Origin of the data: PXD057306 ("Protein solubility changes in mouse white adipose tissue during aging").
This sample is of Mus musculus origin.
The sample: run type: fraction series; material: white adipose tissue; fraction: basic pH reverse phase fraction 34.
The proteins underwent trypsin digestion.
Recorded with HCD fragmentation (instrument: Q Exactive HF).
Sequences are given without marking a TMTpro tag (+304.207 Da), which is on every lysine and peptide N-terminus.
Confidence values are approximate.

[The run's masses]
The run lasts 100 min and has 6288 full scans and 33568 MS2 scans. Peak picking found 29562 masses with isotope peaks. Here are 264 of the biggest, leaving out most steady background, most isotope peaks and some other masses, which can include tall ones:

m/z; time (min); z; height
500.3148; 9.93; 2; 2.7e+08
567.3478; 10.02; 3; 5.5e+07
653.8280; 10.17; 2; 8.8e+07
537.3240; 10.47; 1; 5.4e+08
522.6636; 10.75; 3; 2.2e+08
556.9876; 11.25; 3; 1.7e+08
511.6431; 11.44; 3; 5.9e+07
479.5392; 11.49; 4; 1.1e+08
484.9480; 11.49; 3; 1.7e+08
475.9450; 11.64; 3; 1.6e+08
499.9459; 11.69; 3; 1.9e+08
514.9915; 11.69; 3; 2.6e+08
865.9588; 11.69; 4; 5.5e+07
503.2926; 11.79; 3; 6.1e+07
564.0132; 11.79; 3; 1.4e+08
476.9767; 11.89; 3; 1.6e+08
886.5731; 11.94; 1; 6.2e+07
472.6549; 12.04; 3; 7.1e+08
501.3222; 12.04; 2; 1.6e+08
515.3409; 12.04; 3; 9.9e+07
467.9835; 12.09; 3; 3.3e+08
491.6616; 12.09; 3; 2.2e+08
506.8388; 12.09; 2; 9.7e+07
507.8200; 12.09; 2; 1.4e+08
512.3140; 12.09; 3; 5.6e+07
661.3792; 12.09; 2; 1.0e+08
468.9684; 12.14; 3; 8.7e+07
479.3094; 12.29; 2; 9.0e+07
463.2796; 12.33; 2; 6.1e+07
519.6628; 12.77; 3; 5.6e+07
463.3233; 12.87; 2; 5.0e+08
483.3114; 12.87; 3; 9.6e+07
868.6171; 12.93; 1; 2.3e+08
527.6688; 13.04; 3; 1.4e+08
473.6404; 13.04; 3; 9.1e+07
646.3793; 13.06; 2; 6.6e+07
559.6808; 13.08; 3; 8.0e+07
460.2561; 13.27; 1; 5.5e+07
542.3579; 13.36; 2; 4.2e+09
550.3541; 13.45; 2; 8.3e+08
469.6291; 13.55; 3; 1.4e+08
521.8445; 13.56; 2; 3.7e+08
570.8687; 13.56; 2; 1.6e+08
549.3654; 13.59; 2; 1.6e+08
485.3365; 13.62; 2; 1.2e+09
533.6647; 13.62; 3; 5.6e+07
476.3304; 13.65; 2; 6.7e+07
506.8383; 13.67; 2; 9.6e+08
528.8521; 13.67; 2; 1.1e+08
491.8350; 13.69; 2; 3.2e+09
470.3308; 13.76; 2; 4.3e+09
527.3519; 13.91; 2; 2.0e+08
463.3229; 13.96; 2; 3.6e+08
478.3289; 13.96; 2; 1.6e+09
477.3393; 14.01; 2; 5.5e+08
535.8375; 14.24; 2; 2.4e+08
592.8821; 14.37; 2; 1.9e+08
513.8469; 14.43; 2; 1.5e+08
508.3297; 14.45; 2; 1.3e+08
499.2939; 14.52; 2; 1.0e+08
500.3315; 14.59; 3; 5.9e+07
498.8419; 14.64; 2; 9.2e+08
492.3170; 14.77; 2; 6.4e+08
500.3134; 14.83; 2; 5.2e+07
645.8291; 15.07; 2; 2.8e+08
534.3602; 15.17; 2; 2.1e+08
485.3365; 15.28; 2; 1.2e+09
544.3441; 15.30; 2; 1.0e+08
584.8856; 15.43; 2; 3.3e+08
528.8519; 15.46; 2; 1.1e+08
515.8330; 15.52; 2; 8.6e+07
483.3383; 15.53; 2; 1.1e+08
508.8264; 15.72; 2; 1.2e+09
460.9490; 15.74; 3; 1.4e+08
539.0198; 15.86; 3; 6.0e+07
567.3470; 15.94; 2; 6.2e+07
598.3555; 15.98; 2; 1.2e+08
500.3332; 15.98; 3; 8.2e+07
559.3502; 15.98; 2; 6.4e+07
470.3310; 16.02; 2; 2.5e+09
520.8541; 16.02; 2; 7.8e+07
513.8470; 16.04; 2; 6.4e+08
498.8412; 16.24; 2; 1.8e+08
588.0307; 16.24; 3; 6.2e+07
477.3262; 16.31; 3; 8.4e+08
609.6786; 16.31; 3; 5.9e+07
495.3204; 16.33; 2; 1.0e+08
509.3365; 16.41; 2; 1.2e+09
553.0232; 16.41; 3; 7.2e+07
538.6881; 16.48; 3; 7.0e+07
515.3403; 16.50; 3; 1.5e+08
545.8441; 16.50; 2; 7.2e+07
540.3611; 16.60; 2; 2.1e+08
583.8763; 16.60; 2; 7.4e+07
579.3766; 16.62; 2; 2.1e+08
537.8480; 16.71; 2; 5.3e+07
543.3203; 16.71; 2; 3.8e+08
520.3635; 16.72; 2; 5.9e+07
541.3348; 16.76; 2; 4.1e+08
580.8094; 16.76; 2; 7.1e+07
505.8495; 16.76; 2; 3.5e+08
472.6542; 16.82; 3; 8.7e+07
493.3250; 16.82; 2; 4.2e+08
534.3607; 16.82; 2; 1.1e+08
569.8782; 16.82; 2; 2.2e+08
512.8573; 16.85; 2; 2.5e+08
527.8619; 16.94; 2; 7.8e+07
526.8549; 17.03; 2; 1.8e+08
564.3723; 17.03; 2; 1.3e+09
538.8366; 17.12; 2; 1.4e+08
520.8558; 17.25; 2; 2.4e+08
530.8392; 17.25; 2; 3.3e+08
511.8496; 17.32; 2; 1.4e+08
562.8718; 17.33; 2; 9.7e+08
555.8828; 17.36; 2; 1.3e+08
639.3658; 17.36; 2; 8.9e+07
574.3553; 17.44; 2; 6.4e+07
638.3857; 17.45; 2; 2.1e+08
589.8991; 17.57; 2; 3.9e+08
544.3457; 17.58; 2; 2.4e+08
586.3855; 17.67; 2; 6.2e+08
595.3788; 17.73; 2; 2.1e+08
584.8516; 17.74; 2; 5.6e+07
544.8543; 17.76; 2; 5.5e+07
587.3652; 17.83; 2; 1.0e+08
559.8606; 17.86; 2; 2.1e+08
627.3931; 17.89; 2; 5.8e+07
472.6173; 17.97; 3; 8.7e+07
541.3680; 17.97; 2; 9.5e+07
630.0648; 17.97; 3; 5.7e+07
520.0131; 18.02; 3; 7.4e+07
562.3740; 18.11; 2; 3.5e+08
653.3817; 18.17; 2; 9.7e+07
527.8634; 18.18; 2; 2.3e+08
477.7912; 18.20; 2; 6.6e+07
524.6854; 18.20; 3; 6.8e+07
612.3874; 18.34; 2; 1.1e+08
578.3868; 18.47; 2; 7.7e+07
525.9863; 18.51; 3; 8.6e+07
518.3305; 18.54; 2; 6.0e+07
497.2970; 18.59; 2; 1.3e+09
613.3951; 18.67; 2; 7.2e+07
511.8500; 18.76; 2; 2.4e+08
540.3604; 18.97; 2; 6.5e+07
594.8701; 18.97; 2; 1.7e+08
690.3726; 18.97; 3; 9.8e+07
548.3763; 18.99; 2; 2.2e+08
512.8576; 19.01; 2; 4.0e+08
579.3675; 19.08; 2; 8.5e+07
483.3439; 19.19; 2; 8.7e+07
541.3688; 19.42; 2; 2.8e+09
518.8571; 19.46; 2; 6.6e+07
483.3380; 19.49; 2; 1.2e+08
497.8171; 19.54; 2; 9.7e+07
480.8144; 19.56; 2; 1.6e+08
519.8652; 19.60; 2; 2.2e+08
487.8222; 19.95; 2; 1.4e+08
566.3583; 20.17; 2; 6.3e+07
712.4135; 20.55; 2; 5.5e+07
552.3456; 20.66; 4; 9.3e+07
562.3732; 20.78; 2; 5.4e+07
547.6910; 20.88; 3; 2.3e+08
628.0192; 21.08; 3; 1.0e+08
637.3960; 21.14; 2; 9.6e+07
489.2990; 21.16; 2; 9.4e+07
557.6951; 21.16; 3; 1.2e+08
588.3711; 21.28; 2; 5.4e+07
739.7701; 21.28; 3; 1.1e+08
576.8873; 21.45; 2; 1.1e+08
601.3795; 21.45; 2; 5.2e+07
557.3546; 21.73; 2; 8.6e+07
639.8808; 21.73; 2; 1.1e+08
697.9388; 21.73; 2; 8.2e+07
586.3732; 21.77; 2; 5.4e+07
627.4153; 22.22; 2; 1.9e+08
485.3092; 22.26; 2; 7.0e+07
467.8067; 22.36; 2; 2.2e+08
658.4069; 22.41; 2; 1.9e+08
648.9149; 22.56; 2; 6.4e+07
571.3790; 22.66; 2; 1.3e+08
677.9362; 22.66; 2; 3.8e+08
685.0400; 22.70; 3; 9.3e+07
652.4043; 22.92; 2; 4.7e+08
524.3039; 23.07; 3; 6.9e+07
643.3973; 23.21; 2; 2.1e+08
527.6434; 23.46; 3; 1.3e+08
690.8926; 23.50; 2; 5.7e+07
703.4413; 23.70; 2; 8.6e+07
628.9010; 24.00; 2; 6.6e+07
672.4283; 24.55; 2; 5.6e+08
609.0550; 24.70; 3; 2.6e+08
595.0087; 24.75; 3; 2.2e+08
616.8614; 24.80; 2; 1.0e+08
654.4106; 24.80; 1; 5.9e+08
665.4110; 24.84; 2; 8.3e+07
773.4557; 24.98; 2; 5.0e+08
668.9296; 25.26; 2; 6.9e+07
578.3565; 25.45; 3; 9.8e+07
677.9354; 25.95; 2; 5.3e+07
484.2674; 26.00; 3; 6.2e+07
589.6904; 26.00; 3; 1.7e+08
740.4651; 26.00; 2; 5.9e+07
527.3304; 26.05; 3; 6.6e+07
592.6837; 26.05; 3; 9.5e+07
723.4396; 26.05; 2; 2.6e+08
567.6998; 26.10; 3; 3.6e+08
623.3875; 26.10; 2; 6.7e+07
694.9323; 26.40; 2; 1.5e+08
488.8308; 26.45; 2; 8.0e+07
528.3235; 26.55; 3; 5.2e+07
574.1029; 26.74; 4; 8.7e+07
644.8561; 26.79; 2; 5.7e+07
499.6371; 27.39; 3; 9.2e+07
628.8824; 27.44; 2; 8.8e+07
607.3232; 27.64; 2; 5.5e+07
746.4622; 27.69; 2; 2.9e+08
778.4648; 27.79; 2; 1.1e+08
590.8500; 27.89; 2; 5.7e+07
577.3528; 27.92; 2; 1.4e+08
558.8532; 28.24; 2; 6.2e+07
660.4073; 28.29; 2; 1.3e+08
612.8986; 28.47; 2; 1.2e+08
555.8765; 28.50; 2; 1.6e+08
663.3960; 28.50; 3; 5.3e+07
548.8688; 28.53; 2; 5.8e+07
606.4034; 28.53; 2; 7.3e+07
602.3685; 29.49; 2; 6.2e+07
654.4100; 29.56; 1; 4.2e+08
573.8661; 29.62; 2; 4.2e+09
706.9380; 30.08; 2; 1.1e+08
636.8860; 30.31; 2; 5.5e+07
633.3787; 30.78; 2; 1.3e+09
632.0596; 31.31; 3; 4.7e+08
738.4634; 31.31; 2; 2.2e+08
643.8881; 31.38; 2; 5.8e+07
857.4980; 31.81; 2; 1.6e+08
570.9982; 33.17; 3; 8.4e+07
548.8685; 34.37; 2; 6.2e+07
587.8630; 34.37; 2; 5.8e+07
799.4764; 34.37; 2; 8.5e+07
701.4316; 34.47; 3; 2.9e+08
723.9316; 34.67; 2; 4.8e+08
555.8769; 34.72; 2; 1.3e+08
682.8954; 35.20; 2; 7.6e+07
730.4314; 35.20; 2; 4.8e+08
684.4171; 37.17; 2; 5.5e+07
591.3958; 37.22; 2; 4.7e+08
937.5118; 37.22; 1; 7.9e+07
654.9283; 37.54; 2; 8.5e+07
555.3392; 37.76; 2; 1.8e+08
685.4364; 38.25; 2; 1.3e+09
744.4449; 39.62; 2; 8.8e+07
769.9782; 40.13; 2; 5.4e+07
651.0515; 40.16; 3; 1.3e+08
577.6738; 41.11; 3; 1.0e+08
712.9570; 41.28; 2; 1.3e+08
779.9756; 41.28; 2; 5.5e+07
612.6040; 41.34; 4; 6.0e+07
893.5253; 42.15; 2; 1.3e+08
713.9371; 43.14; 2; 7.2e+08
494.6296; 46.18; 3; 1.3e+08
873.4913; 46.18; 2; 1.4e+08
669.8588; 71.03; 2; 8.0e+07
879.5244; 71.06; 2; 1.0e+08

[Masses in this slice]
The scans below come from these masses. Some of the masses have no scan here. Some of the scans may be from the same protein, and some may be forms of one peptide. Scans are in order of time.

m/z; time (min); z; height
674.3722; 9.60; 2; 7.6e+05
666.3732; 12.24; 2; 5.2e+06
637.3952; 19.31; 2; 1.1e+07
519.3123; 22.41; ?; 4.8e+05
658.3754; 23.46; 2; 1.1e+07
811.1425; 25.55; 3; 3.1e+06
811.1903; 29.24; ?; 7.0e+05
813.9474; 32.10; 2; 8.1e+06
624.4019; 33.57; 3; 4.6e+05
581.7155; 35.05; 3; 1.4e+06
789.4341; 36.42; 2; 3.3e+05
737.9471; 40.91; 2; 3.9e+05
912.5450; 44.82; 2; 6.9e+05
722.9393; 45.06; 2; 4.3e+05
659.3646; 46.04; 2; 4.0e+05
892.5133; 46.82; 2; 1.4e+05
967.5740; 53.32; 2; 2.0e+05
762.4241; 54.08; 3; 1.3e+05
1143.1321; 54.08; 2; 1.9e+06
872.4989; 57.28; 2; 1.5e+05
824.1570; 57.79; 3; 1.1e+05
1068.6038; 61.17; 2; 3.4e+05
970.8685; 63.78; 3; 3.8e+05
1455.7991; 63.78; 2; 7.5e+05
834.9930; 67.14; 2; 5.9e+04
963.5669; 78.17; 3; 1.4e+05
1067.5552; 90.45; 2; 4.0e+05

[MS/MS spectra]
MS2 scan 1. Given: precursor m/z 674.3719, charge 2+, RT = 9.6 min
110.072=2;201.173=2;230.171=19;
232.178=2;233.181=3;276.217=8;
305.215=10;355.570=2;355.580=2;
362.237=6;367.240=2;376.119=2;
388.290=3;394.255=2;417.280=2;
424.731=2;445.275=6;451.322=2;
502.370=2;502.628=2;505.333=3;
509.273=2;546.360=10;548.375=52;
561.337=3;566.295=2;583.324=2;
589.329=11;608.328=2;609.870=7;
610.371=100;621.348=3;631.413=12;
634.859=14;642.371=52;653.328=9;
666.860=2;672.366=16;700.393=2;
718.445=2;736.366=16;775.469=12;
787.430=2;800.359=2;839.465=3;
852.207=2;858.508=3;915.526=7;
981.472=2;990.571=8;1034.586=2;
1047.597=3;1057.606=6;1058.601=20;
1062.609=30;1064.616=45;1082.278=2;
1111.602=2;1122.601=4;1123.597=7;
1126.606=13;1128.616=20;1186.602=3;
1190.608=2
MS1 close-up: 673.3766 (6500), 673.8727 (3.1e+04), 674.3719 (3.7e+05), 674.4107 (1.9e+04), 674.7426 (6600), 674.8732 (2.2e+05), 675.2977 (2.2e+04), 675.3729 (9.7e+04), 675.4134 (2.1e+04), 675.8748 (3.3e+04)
Ions assigned:
whole tag 305.215
b1 362.237
b2-CH4SO 445.275
y1 451.322
b2 509.273
y2 548.375
b3 566.295
b4-CH4SO 589.329
y3-CH4SO 631.413
parent-CH4SO 2+ 642.371
b4 653.328
y4-CH4SO 718.445
b5-CH4SO 736.366
y5-CH4SO 775.469
b5 800.359
y5 839.465
Suggested sequence: GM(ox)GSM(ox)PK, fairly confident, 90%
Source protein: Coronin-1B (Coro1b, Q9WUM3)

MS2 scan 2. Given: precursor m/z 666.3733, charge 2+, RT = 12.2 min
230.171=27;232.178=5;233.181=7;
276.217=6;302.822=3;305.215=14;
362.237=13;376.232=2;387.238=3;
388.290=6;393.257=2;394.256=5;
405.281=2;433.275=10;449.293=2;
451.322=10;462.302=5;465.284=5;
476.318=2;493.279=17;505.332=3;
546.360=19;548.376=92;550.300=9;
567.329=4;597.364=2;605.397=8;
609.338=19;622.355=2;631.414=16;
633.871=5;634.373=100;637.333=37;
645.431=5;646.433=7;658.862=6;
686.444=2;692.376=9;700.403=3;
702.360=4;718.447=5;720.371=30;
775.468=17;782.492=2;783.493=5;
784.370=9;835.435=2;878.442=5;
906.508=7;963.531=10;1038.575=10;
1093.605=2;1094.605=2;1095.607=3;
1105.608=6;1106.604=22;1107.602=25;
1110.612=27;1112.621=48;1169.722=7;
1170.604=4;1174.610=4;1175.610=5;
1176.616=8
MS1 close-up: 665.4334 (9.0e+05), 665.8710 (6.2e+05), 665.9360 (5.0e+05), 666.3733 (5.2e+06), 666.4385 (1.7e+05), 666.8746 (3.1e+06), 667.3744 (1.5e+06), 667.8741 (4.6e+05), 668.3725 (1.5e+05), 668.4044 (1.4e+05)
Compared with scan 1, this peptide measures about 16.00 Da lighter. Shared peaks include that scan's b1, y1 and y2. Moved by the same mass: that scan's b2 to 493.279, b3 to 550.300, b4 to 637.333, b5 to 784.370.
Ions assigned:
whole tag 305.215
b1 362.237
y1 451.322
a2 465.284
b2 493.279
y2 548.376
b3 550.300
a4 609.338
y3-CH4SO 631.414
parent-CH4SO 2+ 634.373
b4 637.333
y4-CH4SO 718.447
b5-CH4SO 720.371
y5-CH4SO 775.468
b5 784.370
y6-CH4SO 906.508
Suggested sequence: GMGSM(ox)PK, confident, 99%
Source protein: Coronin-1B (Coro1b, Q9WUM3)

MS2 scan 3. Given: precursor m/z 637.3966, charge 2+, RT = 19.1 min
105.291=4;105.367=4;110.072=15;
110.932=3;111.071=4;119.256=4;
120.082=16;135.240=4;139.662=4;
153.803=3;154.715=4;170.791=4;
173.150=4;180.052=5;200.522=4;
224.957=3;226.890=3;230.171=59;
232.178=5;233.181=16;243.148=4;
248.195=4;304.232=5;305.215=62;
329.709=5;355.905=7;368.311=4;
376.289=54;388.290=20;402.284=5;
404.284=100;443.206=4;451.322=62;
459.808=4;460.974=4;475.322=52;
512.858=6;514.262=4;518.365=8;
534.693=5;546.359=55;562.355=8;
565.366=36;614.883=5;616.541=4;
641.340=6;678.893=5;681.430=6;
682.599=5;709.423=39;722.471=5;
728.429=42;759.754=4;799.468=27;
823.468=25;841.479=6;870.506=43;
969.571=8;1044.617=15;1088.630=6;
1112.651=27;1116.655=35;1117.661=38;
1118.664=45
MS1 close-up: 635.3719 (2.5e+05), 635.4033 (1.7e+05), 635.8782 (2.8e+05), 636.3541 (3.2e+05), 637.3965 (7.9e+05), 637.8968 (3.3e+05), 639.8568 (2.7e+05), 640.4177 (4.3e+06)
Ions assigned:
whole tag 305.215
a1 376.289
b1 404.284
y1 451.322
b2 475.322
a3 518.365
b3 546.359
y3 565.366
a4 681.430
b4 709.423
y4 728.429
y5 799.468
b6 823.468
y6 870.506
Suggested sequence: VAAYGGK, fairly confident, 95%
Source protein: Basement membrane-specific heparan sulfate proteoglycan core protein (Hspg2, E9PZ16)

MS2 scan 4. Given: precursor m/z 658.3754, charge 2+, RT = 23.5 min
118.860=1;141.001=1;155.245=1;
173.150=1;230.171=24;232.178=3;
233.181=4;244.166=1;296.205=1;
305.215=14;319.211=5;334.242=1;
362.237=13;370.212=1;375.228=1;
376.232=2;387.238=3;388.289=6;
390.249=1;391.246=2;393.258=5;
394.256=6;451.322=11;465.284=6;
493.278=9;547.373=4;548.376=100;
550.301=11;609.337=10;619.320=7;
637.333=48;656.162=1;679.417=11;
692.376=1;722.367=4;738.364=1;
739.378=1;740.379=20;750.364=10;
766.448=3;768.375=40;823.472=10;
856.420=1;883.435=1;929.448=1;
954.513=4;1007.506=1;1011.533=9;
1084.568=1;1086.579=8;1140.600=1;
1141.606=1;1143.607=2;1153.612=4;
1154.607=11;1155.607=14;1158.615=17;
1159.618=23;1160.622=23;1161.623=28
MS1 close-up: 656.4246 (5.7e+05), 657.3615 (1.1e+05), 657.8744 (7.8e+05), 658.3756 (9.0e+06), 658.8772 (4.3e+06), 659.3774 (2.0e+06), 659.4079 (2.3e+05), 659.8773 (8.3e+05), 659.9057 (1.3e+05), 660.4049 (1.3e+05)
Against scan 2, this peptide measures about 16.00 Da lighter. Shared peaks include scan 2's b1, b2, b3, b4, y1 and y2. Shifted by that mass: that scan's b5 to 768.375.
Ions assigned:
whole tag 305.215
a1 334.242
b1 362.237
y1 451.322
a2 465.284
b2 493.278
y2 548.376
b3 550.301
a4 609.337
b4-H2O 619.320
b4 637.333
y3 679.417
a5 740.379
b5-H2O 750.364
y4 766.448
b5 768.375
y5 823.472
y6 954.513
Suggested sequence: GMGSMPK, confident, 99%
Source protein: Coronin-1B (Coro1b, Q9WUM3)

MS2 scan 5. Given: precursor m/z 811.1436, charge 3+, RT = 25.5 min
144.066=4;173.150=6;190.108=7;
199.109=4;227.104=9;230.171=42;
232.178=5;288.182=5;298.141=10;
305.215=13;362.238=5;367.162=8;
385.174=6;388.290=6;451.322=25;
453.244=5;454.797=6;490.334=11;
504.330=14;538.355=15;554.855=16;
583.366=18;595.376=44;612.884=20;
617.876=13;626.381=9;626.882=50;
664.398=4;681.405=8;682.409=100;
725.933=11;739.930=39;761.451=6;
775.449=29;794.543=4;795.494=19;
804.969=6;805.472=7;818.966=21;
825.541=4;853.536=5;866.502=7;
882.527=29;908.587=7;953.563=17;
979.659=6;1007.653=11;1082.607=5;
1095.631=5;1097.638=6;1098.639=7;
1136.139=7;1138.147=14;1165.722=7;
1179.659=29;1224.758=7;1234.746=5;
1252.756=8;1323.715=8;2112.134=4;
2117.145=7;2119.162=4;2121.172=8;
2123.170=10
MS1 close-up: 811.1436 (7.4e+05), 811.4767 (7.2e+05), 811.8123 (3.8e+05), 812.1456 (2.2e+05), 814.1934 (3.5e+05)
Ions assigned:
internal PE-CO 199.109
internal PE 227.104
internal PEA 298.141
whole tag 305.215
b1 362.238
internal SPEA 385.174
y1 451.322
b4 2+ 454.797
internal KG 490.334
b5 2+ 504.330
y2 538.355
b6 2+ 554.855
b7 2+ 583.366
y3 595.376
b8-H2O 2+ 617.876
b8 2+ 626.882
y4-H2O 664.398
y4 682.409
b10 2+ 739.930
b11 2+ 775.449
b2 794.543
y5 795.494
parent-NH3 3+ 805.472
b12 2+ 818.966
b13-H2O 2+ 866.502
y6 882.527
b4 908.587
y7 953.563
a5 979.659
b5 1007.653
y8 1082.607
b7 1165.722
y9 1179.659
a8 1224.758
b8-H2O 1234.746
b8 1252.756
y11 1323.715
Suggested sequence: GKGGVTGSPEASISGSK, confident, 99%
Source protein: AHNAK nucleoprotein (Ahnak, E9Q616)

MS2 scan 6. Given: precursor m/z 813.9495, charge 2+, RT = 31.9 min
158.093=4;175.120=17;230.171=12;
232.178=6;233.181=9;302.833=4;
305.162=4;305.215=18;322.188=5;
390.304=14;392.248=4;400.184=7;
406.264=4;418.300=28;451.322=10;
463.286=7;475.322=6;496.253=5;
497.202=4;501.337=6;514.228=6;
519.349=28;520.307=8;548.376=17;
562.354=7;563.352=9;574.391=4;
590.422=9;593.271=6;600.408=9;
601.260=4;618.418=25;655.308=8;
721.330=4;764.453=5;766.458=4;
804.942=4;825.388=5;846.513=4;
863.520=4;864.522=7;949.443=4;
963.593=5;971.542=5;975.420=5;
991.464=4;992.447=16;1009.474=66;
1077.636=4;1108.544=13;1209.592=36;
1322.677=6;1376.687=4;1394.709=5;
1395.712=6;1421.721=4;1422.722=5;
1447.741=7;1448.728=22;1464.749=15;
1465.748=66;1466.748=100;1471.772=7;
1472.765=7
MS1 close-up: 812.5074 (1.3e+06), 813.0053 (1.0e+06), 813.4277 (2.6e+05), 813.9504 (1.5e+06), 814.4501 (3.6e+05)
Ions assigned:
y1-NH3 158.093
y1 175.120
y2-NH3 305.162
whole tag 305.215
y2 322.188
a1 390.304
internal PSSQ 400.184
b1 418.300
y4 496.253
b2-H2O 501.337
internal PSSQN 514.228
b2 519.349
a3 590.422
y5-NH3 593.271
b3-H2O 600.408
internal PSSQNS 601.260
b3 618.418
y6-NH3 721.330
parent-H2O 2+ 804.942
y7 825.388
y9-H2O 991.464
y9-NH3 992.447
y9 1009.474
y10 1108.544
y11 1209.592
Suggested sequence: LTVPSSQNSSFR, confident, 99%
Source protein: Basement membrane-specific heparan sulfate proteoglycan core protein (Hspg2, E9PZ16)

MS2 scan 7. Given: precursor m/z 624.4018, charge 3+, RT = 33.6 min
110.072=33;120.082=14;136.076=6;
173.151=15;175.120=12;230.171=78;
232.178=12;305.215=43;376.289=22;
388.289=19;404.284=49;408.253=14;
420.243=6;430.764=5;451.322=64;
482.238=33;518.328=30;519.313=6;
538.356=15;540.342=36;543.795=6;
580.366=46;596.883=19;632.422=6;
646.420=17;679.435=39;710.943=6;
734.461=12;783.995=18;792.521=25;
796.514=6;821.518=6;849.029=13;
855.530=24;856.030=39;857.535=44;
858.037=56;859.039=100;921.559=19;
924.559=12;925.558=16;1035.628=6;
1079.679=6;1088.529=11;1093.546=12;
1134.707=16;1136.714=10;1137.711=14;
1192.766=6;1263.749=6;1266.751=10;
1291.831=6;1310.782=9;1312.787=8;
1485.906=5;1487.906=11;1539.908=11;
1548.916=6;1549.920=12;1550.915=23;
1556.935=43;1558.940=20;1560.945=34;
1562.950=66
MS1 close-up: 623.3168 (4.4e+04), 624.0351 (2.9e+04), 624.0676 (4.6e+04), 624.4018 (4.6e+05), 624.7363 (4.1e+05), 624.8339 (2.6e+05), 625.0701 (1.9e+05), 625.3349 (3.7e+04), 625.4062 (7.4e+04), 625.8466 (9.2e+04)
Ions assigned:
whole tag 305.215
a1 376.289
b1 404.284
y1 451.322
b2 518.328
b4 2+ 540.342
y2 580.366
b5 2+ 596.883
b6 2+ 646.420
y3 679.435
b7 2+ 710.943
y7 2+ 734.461
y4 792.521
y5 921.559
b4 1079.679
b5 1192.766
b6 1291.831
Suggested sequence: VNKELVEK, confident, 99%
Source protein: Ribosome-binding protein 1 (Rrbp1, Q99PL5)

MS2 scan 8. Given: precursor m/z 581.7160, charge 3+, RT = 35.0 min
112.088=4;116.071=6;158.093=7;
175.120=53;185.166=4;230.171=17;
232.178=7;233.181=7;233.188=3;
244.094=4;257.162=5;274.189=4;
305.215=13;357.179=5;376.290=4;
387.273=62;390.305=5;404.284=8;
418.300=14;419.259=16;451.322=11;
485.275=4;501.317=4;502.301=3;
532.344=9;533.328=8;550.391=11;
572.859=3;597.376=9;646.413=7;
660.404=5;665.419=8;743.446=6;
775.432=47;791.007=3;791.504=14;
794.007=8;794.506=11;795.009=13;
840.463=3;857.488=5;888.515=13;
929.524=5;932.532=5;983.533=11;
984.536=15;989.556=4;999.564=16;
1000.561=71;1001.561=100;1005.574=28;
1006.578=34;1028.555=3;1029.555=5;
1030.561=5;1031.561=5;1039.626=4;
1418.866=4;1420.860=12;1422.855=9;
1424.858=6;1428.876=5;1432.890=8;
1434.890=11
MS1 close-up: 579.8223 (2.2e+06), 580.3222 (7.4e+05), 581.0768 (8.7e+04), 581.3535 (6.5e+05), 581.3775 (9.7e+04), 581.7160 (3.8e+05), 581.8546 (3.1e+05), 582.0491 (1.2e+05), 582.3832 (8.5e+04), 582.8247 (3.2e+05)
Ions assigned:
whole tag 305.215
a1 376.290
b1 404.284
y1 451.322
b2 533.328
y2 550.391
b5 2+ 597.376
b3 646.413
y3 665.419
Suggested sequence: VEIKDVK, fairly confident, 90%
Source protein: Stomatin (Stom, P54116)

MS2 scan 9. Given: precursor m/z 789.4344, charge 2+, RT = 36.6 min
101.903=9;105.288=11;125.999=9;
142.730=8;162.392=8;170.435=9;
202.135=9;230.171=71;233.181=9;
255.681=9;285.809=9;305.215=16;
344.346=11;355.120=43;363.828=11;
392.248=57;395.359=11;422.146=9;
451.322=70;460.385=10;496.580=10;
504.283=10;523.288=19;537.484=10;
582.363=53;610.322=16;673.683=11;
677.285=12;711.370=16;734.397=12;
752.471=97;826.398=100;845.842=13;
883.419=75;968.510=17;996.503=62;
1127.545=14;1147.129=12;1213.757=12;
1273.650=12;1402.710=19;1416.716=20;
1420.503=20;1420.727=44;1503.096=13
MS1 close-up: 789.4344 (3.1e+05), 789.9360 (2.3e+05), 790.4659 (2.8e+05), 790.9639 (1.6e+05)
Ions assigned:
whole tag 305.215
b1 392.248
y1 451.322
b2 523.288
y2 582.363
b3 610.322
b4 711.370
y4 752.471
b5 826.398
b6 883.419
a7 968.510
b7 996.503
b8 1127.545
Suggested sequence: SMSTDGLMK, confident, 99%
Source protein: Citrate synthase, mitochondrial (Cs, Q9CZU6)

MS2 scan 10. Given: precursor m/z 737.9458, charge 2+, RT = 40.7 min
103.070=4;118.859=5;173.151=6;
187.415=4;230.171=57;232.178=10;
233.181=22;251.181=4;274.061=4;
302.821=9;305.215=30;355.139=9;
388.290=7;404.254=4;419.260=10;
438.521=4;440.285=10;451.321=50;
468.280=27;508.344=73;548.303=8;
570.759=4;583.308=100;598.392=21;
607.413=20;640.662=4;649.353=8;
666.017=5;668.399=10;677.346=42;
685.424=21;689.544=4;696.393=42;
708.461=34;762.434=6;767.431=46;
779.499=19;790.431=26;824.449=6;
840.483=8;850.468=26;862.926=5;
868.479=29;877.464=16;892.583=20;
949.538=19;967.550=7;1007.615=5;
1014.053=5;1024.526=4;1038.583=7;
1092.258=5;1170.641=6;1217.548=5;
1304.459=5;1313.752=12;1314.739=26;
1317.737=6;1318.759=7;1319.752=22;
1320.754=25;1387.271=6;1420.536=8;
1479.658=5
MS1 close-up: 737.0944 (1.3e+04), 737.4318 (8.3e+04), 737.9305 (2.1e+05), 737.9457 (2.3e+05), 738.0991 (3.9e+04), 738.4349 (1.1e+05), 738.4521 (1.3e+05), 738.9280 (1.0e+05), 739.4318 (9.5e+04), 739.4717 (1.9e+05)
Ions assigned:
whole tag 305.215
a1 440.285
y1 451.321
b1 468.280
y2 508.344
b2 583.308
y3 607.413
a3 668.399
b3 696.393
y4 708.461
b4 767.431
y5 779.499
a5 840.483
b5-H2O 850.468
b5 868.479
y6 892.583
b6-H2O 949.538
b6 967.550
y7 1007.615
Suggested sequence: YDLATVGK, confident, 99%
Source protein: GPI-anchor transamidase component GPAA1 (Gpaa1, Q9WTK3)

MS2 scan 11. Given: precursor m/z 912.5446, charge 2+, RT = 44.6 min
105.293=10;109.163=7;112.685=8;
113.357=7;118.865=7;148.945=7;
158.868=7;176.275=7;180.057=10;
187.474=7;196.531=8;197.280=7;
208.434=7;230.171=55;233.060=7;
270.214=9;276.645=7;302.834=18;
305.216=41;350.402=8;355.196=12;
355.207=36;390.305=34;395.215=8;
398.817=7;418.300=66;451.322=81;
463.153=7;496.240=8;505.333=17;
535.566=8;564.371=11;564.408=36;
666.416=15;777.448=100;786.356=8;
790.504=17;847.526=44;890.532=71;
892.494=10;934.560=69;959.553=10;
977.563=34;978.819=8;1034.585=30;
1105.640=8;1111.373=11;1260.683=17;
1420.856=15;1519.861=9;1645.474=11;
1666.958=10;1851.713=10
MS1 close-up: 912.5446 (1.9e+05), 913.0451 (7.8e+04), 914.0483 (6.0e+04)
Ions assigned:
whole tag 305.216
a1 390.305
b1 418.300
y1 451.322
b2 505.333
a3 564.371
y2 564.408
b5 777.448
y4 790.504
y5 847.526
b6 890.532
y6 934.560
b7-H2O 959.553
b7 977.563
b8 1034.585
b10 1260.683
Suggested sequence: LSSGQISGPEIK, confident, 99%
Source protein: AHNAK nucleoprotein (Ahnak, E9Q616)

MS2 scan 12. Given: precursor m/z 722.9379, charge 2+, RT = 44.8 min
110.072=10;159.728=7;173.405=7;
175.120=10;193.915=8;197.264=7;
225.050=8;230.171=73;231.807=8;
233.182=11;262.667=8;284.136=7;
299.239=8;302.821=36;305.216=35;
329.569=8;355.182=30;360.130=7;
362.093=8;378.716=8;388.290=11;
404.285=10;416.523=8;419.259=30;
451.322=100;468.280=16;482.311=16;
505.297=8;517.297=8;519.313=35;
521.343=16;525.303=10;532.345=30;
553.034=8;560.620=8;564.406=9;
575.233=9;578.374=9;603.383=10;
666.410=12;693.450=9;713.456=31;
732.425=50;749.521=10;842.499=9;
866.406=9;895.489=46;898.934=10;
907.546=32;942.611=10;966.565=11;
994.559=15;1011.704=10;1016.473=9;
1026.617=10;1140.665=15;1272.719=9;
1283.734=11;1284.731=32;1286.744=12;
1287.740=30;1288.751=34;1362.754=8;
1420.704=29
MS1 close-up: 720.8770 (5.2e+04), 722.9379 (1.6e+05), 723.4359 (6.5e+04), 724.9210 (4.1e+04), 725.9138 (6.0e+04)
Ions assigned:
whole tag 305.216
b1 419.259
y1 451.322
y6-NH3 2+ 505.297
b2 532.345
b3 603.383
y3 713.456
b4 732.425
y4 842.499
b5 895.489
a6 966.565
b6 994.559
y6 1026.617
Suggested sequence: NLAEYVK, confident, 98%
Source protein: Nuclear RNA export factor 1 (Nxf1, Q99JX7)

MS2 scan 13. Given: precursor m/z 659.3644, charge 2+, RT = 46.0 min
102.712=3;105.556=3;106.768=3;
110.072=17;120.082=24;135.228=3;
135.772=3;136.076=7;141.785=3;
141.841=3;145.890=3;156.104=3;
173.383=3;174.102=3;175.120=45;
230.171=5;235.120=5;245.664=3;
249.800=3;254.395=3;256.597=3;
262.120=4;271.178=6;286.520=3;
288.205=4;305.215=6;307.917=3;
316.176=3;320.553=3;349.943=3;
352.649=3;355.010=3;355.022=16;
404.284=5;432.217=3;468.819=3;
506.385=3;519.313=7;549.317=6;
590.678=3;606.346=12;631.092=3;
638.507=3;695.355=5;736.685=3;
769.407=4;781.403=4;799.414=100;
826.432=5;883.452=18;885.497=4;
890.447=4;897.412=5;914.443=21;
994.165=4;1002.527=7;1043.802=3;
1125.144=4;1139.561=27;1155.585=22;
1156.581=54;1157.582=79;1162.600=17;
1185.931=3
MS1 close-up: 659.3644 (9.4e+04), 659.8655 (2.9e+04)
Ions assigned:
imm F 120.082
imm Y 136.076
y1 175.120
internal GGF 262.120
y2-NH3 271.178
y2 288.205
whole tag 305.215
b1 404.284
b2 519.313
y5 549.317
b3 606.346
y6-NH3 695.355
b4 769.407
y7-H2O 781.403
y7 799.414
b5 826.432
b6 883.452
y8-NH3 897.412
y8 914.443
Suggested sequence: VDSYGGFLR, confident, 99%
Source protein: Basement membrane-specific heparan sulfate proteoglycan core protein (Hspg2, E9PZ16)

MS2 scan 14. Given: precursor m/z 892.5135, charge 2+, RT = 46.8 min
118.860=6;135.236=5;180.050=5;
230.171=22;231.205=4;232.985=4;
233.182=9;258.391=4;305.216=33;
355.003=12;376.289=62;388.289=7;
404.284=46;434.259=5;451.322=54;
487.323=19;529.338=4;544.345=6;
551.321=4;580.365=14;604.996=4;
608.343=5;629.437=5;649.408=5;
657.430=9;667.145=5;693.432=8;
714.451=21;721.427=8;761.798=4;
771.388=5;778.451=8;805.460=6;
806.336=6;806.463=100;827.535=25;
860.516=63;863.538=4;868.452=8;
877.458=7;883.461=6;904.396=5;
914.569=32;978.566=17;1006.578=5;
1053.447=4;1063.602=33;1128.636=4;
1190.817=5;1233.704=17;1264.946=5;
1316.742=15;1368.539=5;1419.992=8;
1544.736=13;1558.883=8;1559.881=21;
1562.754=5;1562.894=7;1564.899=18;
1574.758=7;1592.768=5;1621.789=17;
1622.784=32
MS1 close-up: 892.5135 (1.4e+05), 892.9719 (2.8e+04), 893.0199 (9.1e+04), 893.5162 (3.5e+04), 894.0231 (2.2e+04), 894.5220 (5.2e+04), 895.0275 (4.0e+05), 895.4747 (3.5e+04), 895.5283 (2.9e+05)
Ions assigned:
whole tag 305.216
a1 376.289
b1 404.284
y1 451.322
b2-CH4SO 487.323
b3-CH4SO 544.345
b2 551.321
y2 580.365
b3 608.343
b4-CH4SO 657.430
a4 693.432
b5-CH4SO 714.451
b4 721.427
b5 778.451
y4 806.463
b6-CH4SO 827.535
parent-CH4SO 2+ 860.516
b7-CH4SO 914.569
b7 978.566
y6 1006.578
y7 1063.602
y9 1233.704
y10-CH4SO 1316.742
Suggested sequence: VM(ox)GLGLSPEEK, confident, 99%
Source protein: Apoptosis-inducing factor 1, mitochondrial (Aifm1, Q9Z0X1)

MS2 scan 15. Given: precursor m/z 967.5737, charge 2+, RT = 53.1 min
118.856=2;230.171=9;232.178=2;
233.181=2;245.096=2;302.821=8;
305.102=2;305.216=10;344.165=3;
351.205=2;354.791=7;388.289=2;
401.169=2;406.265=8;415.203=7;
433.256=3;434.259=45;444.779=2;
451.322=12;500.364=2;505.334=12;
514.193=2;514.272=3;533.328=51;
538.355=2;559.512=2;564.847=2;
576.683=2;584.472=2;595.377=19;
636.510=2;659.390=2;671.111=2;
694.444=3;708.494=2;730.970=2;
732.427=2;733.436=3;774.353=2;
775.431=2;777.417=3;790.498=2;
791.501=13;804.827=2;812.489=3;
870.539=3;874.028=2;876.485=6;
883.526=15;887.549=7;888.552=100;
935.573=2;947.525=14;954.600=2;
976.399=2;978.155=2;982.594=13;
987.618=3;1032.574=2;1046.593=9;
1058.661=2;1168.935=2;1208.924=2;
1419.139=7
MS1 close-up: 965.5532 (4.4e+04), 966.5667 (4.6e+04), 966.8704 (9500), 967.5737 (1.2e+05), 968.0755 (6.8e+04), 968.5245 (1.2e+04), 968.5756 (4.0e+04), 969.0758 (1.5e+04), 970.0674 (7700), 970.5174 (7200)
Ions assigned:
internal PM(ox) 245.096
whole tag 305.216
internal VPM(ox) 344.165
internal PPVG 351.205
a1 406.265
internal PM(ox)VA 415.203
b1 434.259
y6 2+ 444.779
y1 451.322
a2 505.334
internal PM(ox)VAV 514.272
b2 533.328
y2 538.355
y3 595.377
y4 694.444
b4 777.417
y5 791.501
b5-CH4SO 812.489
y6-H2O 870.539
b5 876.485
b6-CH4SO 883.526
y6 888.552
parent-CH4SO 2+ 935.573
b6 947.525
b7-CH4SO 982.594
y7 987.618
b7 1046.593
y8 1058.661
Suggested sequence: EVPM(ox)VAVPPVGSK, confident, 99%
Source protein: Ribosome-binding protein 1 (Rrbp1, Q99PL5)

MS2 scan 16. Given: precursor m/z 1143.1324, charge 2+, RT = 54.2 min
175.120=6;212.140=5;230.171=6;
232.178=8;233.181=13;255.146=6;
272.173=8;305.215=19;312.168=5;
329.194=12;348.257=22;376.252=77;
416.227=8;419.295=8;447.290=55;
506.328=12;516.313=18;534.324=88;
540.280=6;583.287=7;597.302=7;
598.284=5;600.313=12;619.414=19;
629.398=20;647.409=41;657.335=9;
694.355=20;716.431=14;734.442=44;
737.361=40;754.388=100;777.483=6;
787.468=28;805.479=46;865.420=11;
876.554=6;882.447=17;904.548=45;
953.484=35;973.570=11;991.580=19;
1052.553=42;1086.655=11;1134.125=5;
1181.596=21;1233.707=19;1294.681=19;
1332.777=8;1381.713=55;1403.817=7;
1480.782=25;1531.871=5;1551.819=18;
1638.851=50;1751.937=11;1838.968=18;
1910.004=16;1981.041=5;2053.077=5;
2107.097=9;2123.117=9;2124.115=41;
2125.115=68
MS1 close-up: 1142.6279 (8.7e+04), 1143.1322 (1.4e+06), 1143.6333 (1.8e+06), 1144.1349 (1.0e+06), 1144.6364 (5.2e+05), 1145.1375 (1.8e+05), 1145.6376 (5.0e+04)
Ions assigned:
y1 175.120
y2-NH3 255.146
y2 272.173
whole tag 305.215
y3-NH3 312.168
y3 329.194
a1 348.257
b1 376.252
y4 416.227
a2 419.295
b2 447.290
a3 506.328
b3-H2O 516.313
b3 534.324
y6-NH3 583.287
y6 600.313
a4 619.414
b4-H2O 629.398
b4 647.409
y7 657.335
b5-H2O 716.431
b5 734.442
y8-NH3 737.361
y8 754.388
a6 777.483
b6-H2O 787.468
b6 805.479
y9-NH3 865.420
a7 876.554
y9 882.447
b7 904.548
y10 953.484
b8-H2O 973.570
b8 991.580
y11 1052.553
b9-H2O 1086.655
parent-H2O 2+ 1134.125
y12 1181.596
b10 1233.707
y13 1294.681
b11 1332.777
y14 1381.713
b12 1403.817
y15 1480.782
b13 1531.871
y16 1551.819
y17 1638.851
y18 1751.937
y19 1838.968
y20 1910.004
Suggested sequence: AASISAVSLEVAQPGPSSGPR, confident, 99%
Source protein: Basement membrane-specific heparan sulfate proteoglycan core protein (Hspg2, E9PZ16)

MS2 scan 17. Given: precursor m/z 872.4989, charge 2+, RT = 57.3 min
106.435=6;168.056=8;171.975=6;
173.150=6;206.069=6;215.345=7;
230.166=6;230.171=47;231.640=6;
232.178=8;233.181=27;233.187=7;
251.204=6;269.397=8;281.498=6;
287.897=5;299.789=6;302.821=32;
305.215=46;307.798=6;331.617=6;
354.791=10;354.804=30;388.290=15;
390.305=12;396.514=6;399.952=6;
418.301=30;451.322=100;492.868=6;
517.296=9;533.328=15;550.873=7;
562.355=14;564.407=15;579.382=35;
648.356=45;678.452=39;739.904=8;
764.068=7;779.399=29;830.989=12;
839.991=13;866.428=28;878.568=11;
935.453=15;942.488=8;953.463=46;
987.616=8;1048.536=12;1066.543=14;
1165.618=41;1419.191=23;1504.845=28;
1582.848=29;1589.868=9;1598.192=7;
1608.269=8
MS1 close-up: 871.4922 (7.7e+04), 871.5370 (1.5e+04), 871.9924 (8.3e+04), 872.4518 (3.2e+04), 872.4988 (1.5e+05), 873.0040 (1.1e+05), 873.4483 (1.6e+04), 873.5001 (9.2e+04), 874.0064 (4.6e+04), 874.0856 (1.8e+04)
Ions assigned:
whole tag 305.215
a1 390.305
b1 418.301
y1 451.322
b2 533.328
y2-NH3 562.355
y2 579.382
b3 648.356
y3 678.452
b4 779.399
b5 866.428
y5 878.568
b6-H2O 935.453
b6 953.463
b7-H2O 1048.536
b7 1066.543
b8 1165.618
Suggested sequence: LDDMSSIVQK, confident, 99%
Source protein: Nuclear RNA export factor 1 (Nxf1, Q99JX7)

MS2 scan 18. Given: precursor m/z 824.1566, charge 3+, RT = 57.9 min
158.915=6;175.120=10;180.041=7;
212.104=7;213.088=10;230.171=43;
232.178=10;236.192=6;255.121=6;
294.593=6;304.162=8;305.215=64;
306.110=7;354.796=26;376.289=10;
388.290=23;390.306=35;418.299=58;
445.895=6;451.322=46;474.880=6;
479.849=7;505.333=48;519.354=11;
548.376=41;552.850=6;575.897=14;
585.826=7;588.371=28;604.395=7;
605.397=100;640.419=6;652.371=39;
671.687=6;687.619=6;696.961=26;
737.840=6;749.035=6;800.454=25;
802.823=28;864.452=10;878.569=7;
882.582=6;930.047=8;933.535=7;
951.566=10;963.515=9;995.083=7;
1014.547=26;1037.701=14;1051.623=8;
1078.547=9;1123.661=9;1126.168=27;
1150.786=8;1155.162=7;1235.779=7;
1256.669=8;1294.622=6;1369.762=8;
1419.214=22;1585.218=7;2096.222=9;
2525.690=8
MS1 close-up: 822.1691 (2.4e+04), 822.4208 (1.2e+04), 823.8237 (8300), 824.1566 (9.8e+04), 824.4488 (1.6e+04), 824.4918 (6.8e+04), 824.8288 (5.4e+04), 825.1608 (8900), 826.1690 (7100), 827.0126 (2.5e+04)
Ions assigned:
internal PD 213.088
whole tag 305.215
a1 390.306
b1 418.299
y1 451.322
b2 505.333
y4 2+ 519.354
y2 548.376
y5 2+ 575.897
y3-NH3 588.371
y3 605.397
y6 2+ 640.419
b3 652.371
y7 2+ 696.961
b5-CH4SO 800.454
parent-CH4SO 3+ 802.823
b5 864.452
b11 2+ 933.535
b6 963.515
b7-CH4SO 1014.547
y4 1037.701
b7 1078.547
y5 1150.786
b9-CH4SO 1256.669
b10-CH4SO 1369.762
Suggested sequence: ISM(ox)PDVDLELKGPK, confident, 99%
Source protein: AHNAK nucleoprotein (Ahnak, E9Q616)

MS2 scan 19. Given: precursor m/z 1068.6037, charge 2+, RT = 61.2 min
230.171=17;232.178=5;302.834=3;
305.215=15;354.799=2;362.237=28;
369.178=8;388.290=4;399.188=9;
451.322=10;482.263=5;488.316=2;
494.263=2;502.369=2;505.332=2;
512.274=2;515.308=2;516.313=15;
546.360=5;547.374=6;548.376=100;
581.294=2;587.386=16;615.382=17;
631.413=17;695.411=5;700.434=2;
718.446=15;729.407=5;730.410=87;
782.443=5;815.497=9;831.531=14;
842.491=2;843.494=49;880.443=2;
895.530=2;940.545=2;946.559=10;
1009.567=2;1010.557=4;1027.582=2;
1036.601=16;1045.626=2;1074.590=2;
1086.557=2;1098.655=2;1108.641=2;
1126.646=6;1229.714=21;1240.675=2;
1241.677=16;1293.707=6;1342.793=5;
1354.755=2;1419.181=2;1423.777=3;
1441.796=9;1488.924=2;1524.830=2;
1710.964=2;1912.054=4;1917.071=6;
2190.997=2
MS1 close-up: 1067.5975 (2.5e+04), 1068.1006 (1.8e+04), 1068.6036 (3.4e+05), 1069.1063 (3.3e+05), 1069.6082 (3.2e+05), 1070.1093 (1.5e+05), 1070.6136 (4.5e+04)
Ions assigned:
whole tag 305.215
b1 362.237
internal PGVD 369.178
internal PSVD 399.188
y1 451.322
internal PGVDL 482.263
a3 488.316
internal PSVDL 512.274
b3 516.313
y2 548.376
a4 587.386
b4 615.382
y3-CH4SO 631.413
y3 695.411
y4-CH4SO 718.446
b5 730.410
y4 782.443
a6 815.497
y5-CH4SO 831.531
b6 843.494
y5 895.530
b7 940.545
y6-CH4SO 946.559
b8-H2O 1009.567
y6 1010.557
b8 1027.582
parent-CH4SO 2+ 1036.601
y7-CH4SO 1045.626
a9 1098.655
b9-H2O 1108.641
b9 1126.646
y9-CH4SO 1229.714
b10 1241.677
y9 1293.707
y10-CH4SO 1342.793
b11 1354.755
b12-H2O 1423.777
b12 1441.796
b13-CH4SO 1524.830
y14-CH4SO 1710.964
Suggested sequence: GPGVDLPSVDLSM(ox)PK, confident, 99%
Source protein: AHNAK nucleoprotein (Ahnak, E9Q616)

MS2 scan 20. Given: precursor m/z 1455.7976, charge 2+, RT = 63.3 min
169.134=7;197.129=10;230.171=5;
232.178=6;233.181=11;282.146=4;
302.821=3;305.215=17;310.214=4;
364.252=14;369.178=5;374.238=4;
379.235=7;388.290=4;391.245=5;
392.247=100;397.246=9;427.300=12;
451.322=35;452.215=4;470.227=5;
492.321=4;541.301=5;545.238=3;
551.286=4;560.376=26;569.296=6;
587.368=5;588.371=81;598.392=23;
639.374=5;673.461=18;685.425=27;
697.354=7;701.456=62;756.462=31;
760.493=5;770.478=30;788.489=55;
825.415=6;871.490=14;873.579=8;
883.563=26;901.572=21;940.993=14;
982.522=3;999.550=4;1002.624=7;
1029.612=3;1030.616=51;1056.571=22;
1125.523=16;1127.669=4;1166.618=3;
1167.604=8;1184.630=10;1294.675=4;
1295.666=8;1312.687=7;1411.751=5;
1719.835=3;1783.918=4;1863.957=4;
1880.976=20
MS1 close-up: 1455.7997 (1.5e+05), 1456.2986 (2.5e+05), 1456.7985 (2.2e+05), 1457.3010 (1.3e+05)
Ions assigned:
internal PV-CO 169.134
internal PV 197.129
internal PPS 282.146
whole tag 305.215
internal PVI 310.214
a1 364.252
internal PPSS 369.178
b1 392.247
internal PVIS 397.246
y1 451.322
internal PPSST 470.227
a3 560.376
internal PPSSTV 569.296
b3 588.371
y2 598.392
internal PVISIE 639.374
a4 673.461
y3 685.425
b4 701.456
y4 756.462
a5 760.493
b5-H2O 770.478
b5 788.489
y5 871.490
a6 873.579
b6-H2O 883.563
b6 901.572
y15 2+ 940.993
y6-NH3 982.522
y6 999.550
a7 1002.624
b7 1030.616
y7 1056.571
b8 1127.669
y8-H2O 1166.618
y8-NH3 1167.604
y8 1184.630
y9-H2O 1294.675
y9-NH3 1295.666
y9 1312.687
y10 1411.751
y14 1783.918
y15-NH3 1863.957
y15 1880.976
Suggested sequence: SPVISIEPPSSTVQQGQDASFK, confident, 99%
Source protein: Basement membrane-specific heparan sulfate proteoglycan core protein (Hspg2, E9PZ16)

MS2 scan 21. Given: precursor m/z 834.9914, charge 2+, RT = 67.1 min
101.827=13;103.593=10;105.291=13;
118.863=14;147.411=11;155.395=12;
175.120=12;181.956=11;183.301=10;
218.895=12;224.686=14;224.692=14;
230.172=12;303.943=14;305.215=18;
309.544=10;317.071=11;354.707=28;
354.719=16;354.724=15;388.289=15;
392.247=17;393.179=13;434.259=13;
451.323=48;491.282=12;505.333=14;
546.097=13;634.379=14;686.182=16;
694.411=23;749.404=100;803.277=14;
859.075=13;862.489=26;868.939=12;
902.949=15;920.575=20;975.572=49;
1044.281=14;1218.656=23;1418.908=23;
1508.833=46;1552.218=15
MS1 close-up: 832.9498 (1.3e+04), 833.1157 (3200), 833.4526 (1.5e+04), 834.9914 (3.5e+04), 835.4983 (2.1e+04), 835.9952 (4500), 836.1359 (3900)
Ions assigned:
whole tag 305.215
b1 392.247
y1 451.323
b2 505.333
b3 634.379
y3 694.411
b4 749.404
b5 862.489
y5 920.575
b6 975.572
b8 1218.656
Suggested sequence: SLEDLLNEK, confident, 99%
Source protein: Microtubule-associated tumor suppressor 1 homolog (Mtus1, Q5HZI1)

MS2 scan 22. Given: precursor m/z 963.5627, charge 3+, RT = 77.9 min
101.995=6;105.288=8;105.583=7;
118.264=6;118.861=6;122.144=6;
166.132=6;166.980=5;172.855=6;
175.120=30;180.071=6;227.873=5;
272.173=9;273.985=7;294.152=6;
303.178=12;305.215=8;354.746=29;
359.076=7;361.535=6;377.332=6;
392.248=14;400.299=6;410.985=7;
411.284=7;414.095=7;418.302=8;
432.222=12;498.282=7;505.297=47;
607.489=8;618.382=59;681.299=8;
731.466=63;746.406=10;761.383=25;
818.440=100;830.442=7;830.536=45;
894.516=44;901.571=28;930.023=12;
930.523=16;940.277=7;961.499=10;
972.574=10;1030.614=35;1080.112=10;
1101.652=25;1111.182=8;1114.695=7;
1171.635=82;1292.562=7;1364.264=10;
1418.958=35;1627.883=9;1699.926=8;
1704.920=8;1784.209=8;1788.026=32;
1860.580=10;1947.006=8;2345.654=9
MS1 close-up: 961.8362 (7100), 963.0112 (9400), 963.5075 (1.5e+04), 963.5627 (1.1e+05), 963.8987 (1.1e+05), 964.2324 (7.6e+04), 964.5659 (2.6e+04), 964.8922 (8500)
Ions assigned:
y1 175.120
y2 303.178
whole tag 305.215
y3 432.222
b2 505.297
b3 618.382
b4 731.466
y6 761.383
b5 830.536
y13 2+ 894.516
b6 901.571
y8 961.499
b7 1030.614
b8 1101.652
y10 1171.635
y13 1788.026
Suggested sequence: AELLVAEAPSKPITVTVEEQR, confident, 99%
Source protein: Basement membrane-specific heparan sulfate proteoglycan core protein (Hspg2, E9PZ16)

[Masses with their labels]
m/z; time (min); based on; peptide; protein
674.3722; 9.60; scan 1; GM(ox)GSM(ox)PK; Coro1b
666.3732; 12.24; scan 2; GMGSM(ox)PK; Coro1b
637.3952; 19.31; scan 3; VAAYGGK; Hspg2
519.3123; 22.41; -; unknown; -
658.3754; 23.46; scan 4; GMGSMPK; Coro1b
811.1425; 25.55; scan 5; GKGGVTGSPEASISGSK; Ahnak
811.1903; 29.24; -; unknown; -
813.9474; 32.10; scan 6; LTVPSSQNSSFR; Hspg2
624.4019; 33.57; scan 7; VNKELVEK; Rrbp1
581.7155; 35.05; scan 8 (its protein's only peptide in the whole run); VEIKDVK; Stom (rests on one peptide)
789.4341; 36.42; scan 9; SMSTDGLMK; Cs
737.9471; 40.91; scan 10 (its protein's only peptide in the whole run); YDLATVGK; Gpaa1 (rests on one peptide)
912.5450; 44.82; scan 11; LSSGQISGPEIK; Ahnak
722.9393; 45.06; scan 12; NLAEYVK; Nxf1
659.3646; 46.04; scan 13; VDSYGGFLR; Hspg2
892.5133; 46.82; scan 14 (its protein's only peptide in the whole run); VM(ox)GLGLSPEEK; Aifm1 (rests on one peptide)
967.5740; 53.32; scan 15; EVPM(ox)VAVPPVGSK; Rrbp1
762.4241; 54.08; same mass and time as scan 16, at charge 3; AASISAVSLEVAQPGPSSGPR; Hspg2
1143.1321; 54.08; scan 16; AASISAVSLEVAQPGPSSGPR; Hspg2
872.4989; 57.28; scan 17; LDDMSSIVQK; Nxf1
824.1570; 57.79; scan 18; ISM(ox)PDVDLELKGPK; Ahnak
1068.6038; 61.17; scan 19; GPGVDLPSVDLSM(ox)PK; Ahnak
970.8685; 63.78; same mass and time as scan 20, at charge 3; SPVISIEPPSSTVQQGQDASFK; Hspg2
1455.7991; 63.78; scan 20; SPVISIEPPSSTVQQGQDASFK; Hspg2
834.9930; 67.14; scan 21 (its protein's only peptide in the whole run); SLEDLLNEK; Mtus1 (rests on one peptide)
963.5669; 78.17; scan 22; AELLVAEAPSKPITVTVEEQR; Hspg2
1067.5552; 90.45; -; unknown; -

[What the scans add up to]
- Scans 3, 6, 13, 16, 20 and 22: 6 peptides of Basement membrane-specific heparan sulfate proteoglycan core protein (Hspg2, E9PZ16). These scans cover residues 607-615, 1408-1414, 1503-1523, 1758-1778, 3004-3015 and 3018-3039 of its 4383 residues.
- Scans 5, 11, 18 and 19: 4 peptides of AHNAK nucleoprotein (Ahnak, E9Q616). These scans cover residues 4627-4640, 5062-5076, 5286-5297 and 5497-5513 of its 5656 residues.
- Scans 7 and 15: 2 peptides of Ribosome-binding protein 1 (Rrbp1, Q99PL5). These scans cover residues 176-188 and 1037-1044 of its 1605 residues.
- Scans 12 and 17: 2 peptides of Nuclear RNA export factor 1 (Nxf1, Q99JX7). These scans cover residues 279-288 and 430-436 of its 618 residues.